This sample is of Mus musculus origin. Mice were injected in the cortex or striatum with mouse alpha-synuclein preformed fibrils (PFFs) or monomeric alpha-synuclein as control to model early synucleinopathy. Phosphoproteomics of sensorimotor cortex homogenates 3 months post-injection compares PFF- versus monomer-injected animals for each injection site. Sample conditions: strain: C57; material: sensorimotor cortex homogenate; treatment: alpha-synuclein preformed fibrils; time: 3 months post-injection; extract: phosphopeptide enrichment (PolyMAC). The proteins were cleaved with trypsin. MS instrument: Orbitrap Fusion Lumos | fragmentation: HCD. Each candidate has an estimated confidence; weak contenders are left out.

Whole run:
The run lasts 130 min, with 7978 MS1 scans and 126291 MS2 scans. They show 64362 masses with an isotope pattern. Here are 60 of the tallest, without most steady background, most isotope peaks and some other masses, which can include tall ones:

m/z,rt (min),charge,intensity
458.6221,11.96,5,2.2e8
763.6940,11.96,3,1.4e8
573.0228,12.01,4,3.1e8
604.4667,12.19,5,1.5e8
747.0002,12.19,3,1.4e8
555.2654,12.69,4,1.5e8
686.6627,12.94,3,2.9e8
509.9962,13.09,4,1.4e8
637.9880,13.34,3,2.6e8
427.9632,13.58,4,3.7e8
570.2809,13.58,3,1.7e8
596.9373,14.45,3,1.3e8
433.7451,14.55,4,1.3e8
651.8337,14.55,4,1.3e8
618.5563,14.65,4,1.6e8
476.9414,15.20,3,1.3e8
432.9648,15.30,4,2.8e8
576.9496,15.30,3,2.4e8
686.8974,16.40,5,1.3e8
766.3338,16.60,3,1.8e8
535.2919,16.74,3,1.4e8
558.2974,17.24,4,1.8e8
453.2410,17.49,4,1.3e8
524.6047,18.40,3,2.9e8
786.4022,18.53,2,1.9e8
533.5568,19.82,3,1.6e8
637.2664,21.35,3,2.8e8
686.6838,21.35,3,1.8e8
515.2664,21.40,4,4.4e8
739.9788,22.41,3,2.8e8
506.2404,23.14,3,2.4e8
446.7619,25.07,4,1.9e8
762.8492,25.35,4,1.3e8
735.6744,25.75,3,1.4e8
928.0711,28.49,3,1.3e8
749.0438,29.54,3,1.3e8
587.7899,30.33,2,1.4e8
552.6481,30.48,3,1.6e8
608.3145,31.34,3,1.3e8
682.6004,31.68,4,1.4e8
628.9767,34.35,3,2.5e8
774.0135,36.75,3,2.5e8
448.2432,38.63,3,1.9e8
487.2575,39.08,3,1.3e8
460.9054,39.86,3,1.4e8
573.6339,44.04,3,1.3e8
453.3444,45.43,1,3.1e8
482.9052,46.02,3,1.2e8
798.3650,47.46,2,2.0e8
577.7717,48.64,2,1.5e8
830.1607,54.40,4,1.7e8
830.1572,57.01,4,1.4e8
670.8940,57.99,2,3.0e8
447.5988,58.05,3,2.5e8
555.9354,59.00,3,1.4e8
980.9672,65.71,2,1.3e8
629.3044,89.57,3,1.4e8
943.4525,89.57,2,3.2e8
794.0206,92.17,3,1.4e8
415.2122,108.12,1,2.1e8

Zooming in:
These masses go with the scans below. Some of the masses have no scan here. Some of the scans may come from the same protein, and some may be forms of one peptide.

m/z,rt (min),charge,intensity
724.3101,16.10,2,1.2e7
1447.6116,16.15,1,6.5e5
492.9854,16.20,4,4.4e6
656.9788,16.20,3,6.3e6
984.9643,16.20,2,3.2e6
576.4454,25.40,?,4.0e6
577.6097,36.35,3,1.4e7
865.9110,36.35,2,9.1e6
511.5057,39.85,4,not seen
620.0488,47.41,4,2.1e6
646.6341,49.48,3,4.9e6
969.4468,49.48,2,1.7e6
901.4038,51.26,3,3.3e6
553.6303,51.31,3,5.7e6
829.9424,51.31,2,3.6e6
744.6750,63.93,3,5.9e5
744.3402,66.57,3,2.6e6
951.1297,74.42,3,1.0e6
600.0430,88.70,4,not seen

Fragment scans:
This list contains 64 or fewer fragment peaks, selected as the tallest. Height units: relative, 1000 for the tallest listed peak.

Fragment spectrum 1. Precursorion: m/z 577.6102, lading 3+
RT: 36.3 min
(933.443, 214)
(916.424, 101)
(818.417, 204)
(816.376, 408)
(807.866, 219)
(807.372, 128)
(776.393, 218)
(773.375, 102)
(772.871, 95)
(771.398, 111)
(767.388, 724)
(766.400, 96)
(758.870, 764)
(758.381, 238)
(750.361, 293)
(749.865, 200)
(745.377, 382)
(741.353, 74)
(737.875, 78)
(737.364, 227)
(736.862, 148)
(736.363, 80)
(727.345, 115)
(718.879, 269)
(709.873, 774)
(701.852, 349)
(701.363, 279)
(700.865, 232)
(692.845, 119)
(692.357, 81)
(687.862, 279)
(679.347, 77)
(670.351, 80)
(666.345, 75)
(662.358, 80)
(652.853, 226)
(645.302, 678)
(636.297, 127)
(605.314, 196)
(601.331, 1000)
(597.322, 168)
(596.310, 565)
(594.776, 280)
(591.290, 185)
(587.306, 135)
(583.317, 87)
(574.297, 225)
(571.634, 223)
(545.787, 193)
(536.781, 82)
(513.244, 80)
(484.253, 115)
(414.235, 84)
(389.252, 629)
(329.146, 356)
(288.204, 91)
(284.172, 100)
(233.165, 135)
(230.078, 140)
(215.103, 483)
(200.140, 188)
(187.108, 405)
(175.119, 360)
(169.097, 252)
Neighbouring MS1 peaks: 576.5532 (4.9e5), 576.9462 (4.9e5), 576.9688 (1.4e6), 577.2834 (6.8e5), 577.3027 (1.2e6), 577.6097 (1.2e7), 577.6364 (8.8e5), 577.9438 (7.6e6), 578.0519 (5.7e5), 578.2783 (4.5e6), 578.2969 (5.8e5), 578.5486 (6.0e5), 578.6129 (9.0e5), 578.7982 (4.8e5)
Best candidate: VDNLTYRTS(ph)PDTLR (95%); or VDNLTYRT(ph)SPDTLR (5%)
Too few site-determining ions to place the modification firmly.
Annotation, taking the likeliest candidate:
175.119  y1
288.204  y2
389.252  y3
601.331  y5
513.244  y8^2
594.776  y9^2
645.302  y10^2
758.870  y12^2
816.376  y13^2
215.103  b2
329.146  b3
583.317  y5-H2O
670.351  y6-H3PO4
771.398  y7-H3PO4
545.787  y9-H3PO4^2
596.310  y10-H3PO4^2
636.297  y10-H2O^2
652.853  y11-H3PO4^2
709.873  y12-H3PO4^2
749.865  y12-H2O^2
767.388  y13-H3PO4^2
807.372  y13-H2O^2
807.866  y13-NH3^2
187.108  a2
230.078  internal DN
750.361  y12-H2O^2+i

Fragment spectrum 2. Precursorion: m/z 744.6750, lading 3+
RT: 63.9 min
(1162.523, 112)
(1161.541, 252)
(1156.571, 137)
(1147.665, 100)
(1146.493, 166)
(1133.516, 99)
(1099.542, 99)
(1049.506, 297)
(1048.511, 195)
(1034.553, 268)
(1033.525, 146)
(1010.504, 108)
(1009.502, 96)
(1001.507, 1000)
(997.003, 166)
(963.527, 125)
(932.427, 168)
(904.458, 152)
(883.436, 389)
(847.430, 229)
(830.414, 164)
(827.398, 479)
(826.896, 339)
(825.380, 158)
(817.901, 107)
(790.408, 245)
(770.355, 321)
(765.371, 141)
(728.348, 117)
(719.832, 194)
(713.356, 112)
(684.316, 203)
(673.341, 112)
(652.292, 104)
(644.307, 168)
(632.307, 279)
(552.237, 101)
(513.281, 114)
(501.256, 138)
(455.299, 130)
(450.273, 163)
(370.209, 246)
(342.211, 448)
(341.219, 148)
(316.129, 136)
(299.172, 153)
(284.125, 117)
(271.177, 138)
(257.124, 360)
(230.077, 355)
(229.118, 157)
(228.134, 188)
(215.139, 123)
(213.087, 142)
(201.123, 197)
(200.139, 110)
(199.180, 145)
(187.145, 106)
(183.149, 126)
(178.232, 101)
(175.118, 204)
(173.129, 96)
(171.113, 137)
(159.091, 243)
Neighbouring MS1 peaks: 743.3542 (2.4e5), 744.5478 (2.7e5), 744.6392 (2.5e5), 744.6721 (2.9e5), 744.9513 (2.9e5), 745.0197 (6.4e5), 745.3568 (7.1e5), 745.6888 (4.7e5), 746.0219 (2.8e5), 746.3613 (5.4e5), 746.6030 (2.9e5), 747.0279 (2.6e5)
Best candidate: no reliable match

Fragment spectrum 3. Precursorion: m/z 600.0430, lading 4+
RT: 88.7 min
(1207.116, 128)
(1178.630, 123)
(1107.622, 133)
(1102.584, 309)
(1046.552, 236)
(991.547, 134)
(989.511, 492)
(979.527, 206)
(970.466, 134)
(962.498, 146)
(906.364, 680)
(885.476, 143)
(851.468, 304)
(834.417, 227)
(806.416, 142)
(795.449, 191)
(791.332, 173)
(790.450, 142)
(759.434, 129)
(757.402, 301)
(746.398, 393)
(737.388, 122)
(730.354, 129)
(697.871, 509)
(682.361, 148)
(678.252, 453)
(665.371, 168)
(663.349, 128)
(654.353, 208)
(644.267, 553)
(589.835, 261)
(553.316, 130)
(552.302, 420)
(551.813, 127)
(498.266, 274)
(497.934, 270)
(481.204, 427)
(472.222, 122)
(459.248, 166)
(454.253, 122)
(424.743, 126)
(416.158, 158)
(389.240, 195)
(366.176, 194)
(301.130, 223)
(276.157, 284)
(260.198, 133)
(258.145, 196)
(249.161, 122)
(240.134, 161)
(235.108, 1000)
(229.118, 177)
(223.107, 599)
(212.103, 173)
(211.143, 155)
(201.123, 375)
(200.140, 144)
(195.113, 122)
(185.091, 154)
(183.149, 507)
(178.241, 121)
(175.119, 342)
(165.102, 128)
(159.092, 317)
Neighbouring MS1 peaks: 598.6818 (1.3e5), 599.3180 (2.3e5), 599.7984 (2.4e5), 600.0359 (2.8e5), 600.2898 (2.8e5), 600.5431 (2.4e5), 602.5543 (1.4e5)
Best candidate: DFYHDLDPSEAKQWLYLEK (99%)
Annotation:
276.157  y2
389.240  y3
552.302  y4
851.468  y6
979.527  y7
1107.622  y8
589.835  y9^2
654.353  y10^2
697.871  y11^2
746.398  y12^2
497.934  y12^3
678.252  b5
791.332  b6
906.364  b7
258.145  y2-H2O
962.498  y7-NH3
737.388  y12-H2O^2
235.108  a2
366.176  internal HDL
416.158  internal YHD
481.204  internal HDLD
159.092  Imm-W
498.266  y12^3+i

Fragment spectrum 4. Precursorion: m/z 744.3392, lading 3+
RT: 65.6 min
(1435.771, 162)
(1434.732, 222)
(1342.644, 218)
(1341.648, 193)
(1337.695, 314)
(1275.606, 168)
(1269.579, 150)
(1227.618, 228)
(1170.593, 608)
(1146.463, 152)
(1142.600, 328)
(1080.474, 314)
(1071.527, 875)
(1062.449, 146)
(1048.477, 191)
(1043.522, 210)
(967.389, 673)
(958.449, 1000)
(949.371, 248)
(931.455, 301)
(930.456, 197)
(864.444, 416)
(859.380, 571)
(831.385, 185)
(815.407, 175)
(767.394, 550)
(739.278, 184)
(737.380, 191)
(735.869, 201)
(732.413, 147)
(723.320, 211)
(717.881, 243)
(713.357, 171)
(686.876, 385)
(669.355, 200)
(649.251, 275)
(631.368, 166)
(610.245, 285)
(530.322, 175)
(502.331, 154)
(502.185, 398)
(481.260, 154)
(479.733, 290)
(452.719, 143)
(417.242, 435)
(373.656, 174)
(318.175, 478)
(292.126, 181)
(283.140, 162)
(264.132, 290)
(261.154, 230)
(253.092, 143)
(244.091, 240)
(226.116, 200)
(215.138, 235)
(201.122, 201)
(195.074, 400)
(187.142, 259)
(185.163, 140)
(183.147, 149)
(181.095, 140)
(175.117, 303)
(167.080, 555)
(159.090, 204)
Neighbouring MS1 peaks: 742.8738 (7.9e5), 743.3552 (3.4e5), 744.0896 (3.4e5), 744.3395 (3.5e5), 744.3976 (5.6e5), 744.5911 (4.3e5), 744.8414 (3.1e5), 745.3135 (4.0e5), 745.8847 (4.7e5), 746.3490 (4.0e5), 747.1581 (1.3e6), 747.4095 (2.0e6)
Best candidate: WEIAAAAAETAPTSTYSS(ph)PAR (20%); or WEIAAAAAETAPTSTY(ph)SSPAR (20%); or WEIAAAAAETAPTSTYS(ph)SPAR (10%)
Too few site-determining ions to place the modification firmly.
Annotation, taking the likeliest candidate:
175.117  y1
1146.463  y10
958.449  y19^2
713.357  b7
159.090  Imm-W

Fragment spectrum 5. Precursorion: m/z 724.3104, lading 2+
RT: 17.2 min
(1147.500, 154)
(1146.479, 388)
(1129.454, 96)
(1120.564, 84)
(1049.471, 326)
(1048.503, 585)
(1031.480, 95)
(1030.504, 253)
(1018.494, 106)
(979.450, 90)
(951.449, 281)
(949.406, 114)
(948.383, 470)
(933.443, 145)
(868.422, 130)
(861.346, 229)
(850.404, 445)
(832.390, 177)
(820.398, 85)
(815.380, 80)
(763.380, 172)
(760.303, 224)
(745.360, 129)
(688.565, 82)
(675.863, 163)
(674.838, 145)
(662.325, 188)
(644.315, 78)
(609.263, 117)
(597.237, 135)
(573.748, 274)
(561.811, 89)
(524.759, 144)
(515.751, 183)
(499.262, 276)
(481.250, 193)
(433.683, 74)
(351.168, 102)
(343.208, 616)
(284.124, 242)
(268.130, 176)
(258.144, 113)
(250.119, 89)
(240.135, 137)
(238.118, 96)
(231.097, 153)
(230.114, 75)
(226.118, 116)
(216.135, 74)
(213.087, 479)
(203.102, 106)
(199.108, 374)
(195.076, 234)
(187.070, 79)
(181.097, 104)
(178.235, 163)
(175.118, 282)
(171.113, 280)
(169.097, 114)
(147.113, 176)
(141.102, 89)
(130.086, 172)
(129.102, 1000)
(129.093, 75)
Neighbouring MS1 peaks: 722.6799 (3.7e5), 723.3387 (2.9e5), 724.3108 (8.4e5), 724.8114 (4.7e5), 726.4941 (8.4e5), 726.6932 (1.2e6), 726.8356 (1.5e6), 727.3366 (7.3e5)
Best candidate: ETAPTSTYSS(ph)PAR (85%); or ETAPTSTYS(ph)SPAR (15%)
Too few site-determining ions to place the modification firmly.
Annotation, taking the likeliest candidate:
175.118  y1
343.208  y3
597.237  y5
760.303  y6
861.346  y7
948.383  y8
1146.479  y10
573.748  y10^2
609.263  y11^2
231.097  b2
499.262  y5-H3PO4
662.325  y6-H3PO4
763.380  y7-H3PO4
850.404  y8-H3PO4
951.449  y9-H3PO4
1048.503  y10-H3PO4
1129.454  y10-NH3
524.759  y10-H3PO4^2
213.087  b2-H2O
284.124  b3-H2O
203.102  a2
141.102  internal AP-CO
169.097  internal AP
171.113  internal PT-CO
181.097  internal PT-H2O
199.108  internal PT

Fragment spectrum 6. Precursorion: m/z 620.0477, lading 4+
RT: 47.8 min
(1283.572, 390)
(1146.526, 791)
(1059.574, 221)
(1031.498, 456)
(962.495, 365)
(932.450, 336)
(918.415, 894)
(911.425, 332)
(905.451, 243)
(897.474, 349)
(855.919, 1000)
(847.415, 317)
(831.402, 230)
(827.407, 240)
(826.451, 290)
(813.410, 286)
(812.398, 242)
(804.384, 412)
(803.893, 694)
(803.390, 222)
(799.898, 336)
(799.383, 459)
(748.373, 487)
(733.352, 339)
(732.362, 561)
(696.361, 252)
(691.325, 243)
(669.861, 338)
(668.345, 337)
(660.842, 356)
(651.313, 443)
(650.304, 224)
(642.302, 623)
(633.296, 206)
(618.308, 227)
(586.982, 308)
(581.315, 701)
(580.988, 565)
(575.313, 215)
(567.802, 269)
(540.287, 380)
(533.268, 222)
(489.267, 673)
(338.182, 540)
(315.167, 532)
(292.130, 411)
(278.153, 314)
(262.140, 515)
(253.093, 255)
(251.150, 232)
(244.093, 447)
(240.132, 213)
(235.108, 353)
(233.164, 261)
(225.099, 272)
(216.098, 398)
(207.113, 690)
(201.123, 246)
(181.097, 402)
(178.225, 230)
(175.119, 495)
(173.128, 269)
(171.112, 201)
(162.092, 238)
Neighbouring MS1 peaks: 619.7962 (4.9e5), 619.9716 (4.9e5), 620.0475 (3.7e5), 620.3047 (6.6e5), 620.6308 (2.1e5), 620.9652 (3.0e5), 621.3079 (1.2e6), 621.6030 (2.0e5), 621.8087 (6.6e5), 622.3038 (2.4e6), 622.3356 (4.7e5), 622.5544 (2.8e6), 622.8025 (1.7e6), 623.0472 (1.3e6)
Best candidate: SHIPSEPYEPIS(ph)PPQGPAVHEK selected as M+1 (55%); or SHIPSEPY(ph)EPISPPQGPAVHEK selected as M+1 (5%)
Too few site-determining ions to place the modification firmly.
Annotation, taking the likeliest candidate:
207.113  y3^2
962.495  y9
1059.574  y10
225.099  b2
338.182  b3
651.313  b6
748.373  b7
911.425  b8
669.861  y13-H3PO4^2
633.296  b6-H2O

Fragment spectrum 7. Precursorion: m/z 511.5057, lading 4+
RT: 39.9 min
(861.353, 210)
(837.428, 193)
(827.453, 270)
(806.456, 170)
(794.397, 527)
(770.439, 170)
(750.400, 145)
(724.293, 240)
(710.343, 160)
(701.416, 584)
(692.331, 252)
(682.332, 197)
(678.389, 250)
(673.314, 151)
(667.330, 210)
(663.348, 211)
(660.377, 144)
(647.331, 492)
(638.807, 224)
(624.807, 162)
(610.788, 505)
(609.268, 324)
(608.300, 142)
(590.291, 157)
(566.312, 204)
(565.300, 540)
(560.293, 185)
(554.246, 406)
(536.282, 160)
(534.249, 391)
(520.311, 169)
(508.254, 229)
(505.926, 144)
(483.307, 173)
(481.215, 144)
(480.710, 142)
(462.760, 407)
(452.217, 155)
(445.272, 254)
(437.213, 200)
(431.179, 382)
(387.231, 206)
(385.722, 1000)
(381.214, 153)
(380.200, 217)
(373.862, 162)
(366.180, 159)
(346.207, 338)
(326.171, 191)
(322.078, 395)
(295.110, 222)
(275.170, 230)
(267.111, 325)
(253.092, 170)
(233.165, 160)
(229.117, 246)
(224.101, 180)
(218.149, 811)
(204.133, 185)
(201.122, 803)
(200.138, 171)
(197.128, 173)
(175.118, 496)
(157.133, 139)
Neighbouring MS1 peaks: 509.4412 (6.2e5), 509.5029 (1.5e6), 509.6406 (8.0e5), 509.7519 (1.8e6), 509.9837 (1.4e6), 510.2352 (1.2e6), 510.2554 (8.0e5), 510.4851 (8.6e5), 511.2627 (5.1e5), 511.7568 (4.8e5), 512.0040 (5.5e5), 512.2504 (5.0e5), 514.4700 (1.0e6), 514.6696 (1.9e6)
Best candidate: HEVIGSSLLFVHDHC(cam)HR (99%)
Annotation:
175.118  y1
609.268  y4
724.293  y5
861.353  y6
431.179  y6^2
480.710  y7^2
554.246  y8^2
610.788  y9^2
667.330  y10^2
267.111  b2
366.180  b3
536.282  b5
710.343  b7
692.331  b7-H2O
481.215  y7^2+i

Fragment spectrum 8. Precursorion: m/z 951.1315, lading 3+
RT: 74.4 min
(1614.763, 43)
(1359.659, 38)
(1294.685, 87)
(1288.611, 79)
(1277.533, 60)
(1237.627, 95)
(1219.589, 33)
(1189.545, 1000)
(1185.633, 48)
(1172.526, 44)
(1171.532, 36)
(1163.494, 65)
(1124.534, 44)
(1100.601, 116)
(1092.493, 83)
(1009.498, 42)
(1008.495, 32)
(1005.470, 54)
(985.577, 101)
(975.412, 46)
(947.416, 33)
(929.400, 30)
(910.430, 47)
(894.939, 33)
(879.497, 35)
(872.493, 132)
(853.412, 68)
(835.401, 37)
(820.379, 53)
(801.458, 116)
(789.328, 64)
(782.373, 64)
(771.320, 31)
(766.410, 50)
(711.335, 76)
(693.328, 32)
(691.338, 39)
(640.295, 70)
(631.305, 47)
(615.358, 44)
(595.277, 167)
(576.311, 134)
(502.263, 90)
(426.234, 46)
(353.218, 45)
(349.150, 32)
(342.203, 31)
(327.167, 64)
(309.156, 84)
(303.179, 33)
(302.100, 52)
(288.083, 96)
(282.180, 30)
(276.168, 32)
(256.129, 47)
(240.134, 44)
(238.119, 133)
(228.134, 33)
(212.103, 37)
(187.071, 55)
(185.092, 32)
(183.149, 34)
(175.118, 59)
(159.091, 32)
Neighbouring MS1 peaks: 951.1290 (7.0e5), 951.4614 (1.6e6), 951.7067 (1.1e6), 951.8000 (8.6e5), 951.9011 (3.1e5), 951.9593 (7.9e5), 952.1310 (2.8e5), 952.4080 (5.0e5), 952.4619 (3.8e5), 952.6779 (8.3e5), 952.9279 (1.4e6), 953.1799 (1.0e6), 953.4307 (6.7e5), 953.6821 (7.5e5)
Best candidate: DGDAPLAAAAGVDLPGTAVPSGQEDATTAGR (99%)
Annotation:
175.118  y1
303.179  y3
576.311  y6
691.338  y7
820.379  y8
1005.470  y10
1092.493  y11
1189.545  y12
595.277  y12^2
1288.611  y13
1359.659  y14
1614.763  y17
288.083  b3
640.295  b7
711.335  b8
782.373  b9
853.412  b10
910.430  b11
1009.498  b12
1124.534  b13
1237.627  b14
1171.532  y12-H2O
1172.526  y12-NH3
693.328  b8-H2O
835.401  b10-H2O
1219.589  b14-H2O
185.092  internal PS
187.071  internal DA
228.134  internal AGV
238.119  internal PGT-H2O
256.129  internal PGT
282.180  internal APL
327.167  internal PGTA
353.218  internal APLA
426.234  internal PGTAV

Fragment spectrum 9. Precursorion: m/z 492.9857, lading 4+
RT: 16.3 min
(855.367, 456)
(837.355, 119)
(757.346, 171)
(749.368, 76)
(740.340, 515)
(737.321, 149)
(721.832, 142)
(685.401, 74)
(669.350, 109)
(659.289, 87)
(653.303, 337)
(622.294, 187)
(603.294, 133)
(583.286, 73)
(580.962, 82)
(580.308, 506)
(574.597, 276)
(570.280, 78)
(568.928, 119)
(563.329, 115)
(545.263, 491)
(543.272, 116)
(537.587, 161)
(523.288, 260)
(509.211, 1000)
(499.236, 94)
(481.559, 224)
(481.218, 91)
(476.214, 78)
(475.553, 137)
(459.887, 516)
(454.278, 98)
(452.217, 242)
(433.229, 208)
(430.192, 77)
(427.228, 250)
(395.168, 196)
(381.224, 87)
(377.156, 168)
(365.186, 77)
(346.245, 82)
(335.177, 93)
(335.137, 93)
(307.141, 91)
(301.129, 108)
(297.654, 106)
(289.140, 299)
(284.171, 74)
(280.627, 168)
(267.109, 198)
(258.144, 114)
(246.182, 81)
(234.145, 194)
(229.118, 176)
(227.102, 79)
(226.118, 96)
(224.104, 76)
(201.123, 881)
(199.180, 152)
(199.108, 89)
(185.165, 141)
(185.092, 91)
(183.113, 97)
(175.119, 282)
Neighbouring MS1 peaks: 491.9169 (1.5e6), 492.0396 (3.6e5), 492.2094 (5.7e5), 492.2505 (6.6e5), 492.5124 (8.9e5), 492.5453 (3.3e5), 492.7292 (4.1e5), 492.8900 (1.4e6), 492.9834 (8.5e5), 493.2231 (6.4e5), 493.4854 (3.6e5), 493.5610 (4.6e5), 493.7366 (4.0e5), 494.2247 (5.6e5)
Best candidate: DLEPAHTDSRDQSFGHR selected as M+1 (90%)
Annotation:
175.119  y1
603.294  y5
545.263  y9^2
653.303  y11^2
721.832  y12^2
481.559  y12^3
757.346  y13^2
537.587  y14^3
229.118  b2
499.236  y4-NH3
201.123  a2

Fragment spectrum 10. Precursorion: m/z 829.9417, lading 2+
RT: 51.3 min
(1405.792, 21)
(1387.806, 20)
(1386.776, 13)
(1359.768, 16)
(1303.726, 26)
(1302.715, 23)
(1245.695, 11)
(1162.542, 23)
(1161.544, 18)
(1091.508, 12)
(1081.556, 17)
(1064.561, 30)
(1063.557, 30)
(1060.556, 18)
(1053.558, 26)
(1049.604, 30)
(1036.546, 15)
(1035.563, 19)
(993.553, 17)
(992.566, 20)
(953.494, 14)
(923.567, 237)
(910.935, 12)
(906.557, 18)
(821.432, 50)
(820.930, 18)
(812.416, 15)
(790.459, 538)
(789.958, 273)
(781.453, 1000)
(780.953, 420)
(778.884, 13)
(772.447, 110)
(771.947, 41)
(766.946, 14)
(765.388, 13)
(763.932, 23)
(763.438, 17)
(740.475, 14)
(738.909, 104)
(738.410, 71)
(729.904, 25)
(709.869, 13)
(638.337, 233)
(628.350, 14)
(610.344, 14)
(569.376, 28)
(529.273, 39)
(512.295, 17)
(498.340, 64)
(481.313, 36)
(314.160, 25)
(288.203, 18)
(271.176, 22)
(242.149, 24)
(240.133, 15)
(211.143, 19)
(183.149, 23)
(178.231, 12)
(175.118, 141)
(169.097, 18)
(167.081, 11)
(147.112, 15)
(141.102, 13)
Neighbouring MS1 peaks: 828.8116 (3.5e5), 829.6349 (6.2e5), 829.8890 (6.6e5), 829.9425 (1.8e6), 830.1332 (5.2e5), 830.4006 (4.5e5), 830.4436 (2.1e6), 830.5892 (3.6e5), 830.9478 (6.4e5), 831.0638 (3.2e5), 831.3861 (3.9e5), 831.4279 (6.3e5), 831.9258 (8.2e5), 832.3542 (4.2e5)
Best candidate: IQGGRGS(ph)PSGLAPILR (90%)
Annotation:
175.118  y1
288.203  y2
498.340  y4
569.376  y5
923.567  y9
242.149  b2
512.295  b5
1161.544  b12
481.313  y4-NH3
1049.604  y11-H3PO4
638.337  b7-H3PO4
1063.557  b12-H3PO4
1386.776  b15-H3PO4
271.176  a3
780.953  precursor-H3PO4^2
820.930  precursor-H2O^2
821.432  precursor-NH3^2
1064.561  b12-H3PO4+i
1162.542  b12+i

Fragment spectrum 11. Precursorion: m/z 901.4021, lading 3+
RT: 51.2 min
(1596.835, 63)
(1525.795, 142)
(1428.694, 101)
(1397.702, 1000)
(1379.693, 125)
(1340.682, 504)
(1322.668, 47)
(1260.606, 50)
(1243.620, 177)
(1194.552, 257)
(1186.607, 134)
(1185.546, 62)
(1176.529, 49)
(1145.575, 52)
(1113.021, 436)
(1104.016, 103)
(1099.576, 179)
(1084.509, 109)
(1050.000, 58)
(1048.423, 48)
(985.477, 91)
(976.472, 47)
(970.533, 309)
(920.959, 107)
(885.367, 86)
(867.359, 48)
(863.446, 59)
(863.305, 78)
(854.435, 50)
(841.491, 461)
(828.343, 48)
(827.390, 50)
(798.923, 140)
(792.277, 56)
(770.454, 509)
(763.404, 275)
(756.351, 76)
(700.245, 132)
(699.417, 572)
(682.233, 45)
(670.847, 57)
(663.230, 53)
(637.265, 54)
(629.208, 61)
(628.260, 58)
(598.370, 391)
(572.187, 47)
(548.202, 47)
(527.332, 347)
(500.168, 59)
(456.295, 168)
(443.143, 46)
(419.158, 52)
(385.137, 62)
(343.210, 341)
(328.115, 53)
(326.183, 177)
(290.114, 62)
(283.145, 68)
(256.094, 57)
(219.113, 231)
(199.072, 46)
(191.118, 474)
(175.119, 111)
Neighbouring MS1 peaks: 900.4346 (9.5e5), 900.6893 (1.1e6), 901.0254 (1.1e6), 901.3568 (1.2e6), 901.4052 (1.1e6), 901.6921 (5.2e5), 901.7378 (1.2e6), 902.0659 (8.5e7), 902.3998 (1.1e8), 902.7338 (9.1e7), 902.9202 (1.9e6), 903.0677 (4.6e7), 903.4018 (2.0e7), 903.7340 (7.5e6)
Best candidate: EGSVS(ph)PKEDGAHPADTQDVVEDALR (50%); or EGS(ph)VSPKEDGAHPADTQDVVEDALR (10%)
Too few site-determining ions to place the modification firmly.
Annotation, taking the likeliest candidate:
175.119  y1
1145.575  y10
1260.606  y11
1428.694  y13
256.094  b3-H2O
1176.529  b12-H3PO4
885.367  b17-NH3^2

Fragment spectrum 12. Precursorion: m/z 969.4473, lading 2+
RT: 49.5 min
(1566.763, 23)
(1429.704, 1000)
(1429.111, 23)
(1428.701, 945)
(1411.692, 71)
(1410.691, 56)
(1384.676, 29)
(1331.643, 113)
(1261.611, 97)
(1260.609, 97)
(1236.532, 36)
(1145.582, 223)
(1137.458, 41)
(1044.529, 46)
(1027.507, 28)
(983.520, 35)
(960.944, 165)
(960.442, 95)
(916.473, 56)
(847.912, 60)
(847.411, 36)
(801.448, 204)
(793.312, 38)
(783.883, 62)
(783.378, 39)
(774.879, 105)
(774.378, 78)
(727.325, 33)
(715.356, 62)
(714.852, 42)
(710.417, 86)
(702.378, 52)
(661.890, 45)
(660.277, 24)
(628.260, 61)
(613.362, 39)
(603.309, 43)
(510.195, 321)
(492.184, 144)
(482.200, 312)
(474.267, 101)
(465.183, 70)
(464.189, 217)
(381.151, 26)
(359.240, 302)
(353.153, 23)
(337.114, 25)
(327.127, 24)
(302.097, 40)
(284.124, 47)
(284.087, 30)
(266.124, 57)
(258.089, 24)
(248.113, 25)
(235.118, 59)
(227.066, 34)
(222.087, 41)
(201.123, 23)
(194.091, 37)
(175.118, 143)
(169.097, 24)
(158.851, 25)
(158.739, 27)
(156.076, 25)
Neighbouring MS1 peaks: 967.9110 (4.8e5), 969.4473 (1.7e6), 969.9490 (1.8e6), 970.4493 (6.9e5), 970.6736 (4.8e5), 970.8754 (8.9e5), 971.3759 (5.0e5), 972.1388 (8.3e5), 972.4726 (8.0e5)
Best candidate: EDGAHPADTQDVVEDALR (99%)
Annotation:
175.118  y1
359.240  y3
474.267  y4
603.309  y5
702.378  y6
801.448  y7
916.473  y8
1044.529  y9
1145.582  y10
1260.609  y11
1331.643  y12
1428.701  y13
714.852  y13^2
783.378  y14^2
847.411  y16^2
302.097  b3
510.195  b5
793.312  b8
1027.507  y9-NH3
1410.691  y13-H2O
774.378  y14-H2O^2
227.066  b2-H2O
284.087  b3-H2O
492.184  b5-H2O
660.277  b7-H2O
482.200  a5
960.442  precursor-H2O^2
169.097  internal PA
235.118  internal HP
266.124  internal GAH
284.124  internal PAD
381.151  internal DGAH
628.260  internal PADTQD
715.356  y13^2+i
774.879  y14-H2O^2+i
783.883  y14^2+i
847.912  y16^2+i
960.944  precursor-H2O^2+i
1261.611  y11+i
1411.692  y13-H2O+i
1429.704  y13+i

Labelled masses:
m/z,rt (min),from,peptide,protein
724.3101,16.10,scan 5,ETAPTSTYSS(ph)PAR (site uncertain),Hspa12a
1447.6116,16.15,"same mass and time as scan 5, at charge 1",ETAPTSTYSS(ph)PAR (site uncertain),Hspa12a
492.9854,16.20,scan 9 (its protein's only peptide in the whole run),DLEPAHTDSRDQSFGHR selected as M+1,Sugp2 (rests on one peptide)
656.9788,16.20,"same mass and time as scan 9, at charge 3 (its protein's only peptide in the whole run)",DLEPAHTDSRDQSFGHR selected as M+1,Sugp2 (rests on one peptide)
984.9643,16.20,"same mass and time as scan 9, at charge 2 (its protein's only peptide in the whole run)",DLEPAHTDSRDQSFGHR selected as M+1,Sugp2 (rests on one peptide)
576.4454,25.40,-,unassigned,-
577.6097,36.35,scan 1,VDNLTYRTS(ph)PDTLR (site uncertain),Srsf2
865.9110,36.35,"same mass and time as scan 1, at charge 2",VDNLTYRTS(ph)PDTLR (site uncertain),Srsf2
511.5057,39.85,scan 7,HEVIGSSLLFVHDHC(cam)HR,Itpka
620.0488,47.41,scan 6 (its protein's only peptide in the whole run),SHIPSEPYEPIS(ph)PPQGPAVHEK selected as M+1 (uncertain),"Ncor1, if the peptide is right (rests on one peptide)"
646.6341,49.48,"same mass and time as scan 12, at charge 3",EDGAHPADTQDVVEDALR,Tmx4
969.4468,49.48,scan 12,EDGAHPADTQDVVEDALR,Tmx4
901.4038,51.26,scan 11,EGSVS(ph)PKEDGAHPADTQDVVEDALR (uncertain),"Tmx4, if the peptide is right"
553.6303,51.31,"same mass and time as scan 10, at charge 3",IQGGRGS(ph)PSGLAPILR,Slc4a3
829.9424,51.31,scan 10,IQGGRGS(ph)PSGLAPILR,Slc4a3
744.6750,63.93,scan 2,unassigned,-
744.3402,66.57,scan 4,WEIAAAAAETAPTSTYSS(ph)PAR (only a guess),"a variant or close relative of Hspa12a, if the peptide is right"
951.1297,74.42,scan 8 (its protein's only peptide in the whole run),DGDAPLAAAAGVDLPGTAVPSGQEDATTAGR,Slc12a2 (rests on one peptide)
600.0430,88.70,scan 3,DFYHDLDPSEAKQWLYLEK,Hspa12a

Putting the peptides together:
- Scans 3 and 5: 2 peptides of Heat shock 70 kDa protein 12A (Hspa12a, Q8K0U4). These scans cover residues 15-27 and 120-138 of its 675 residues. Scan 4 may belong here too.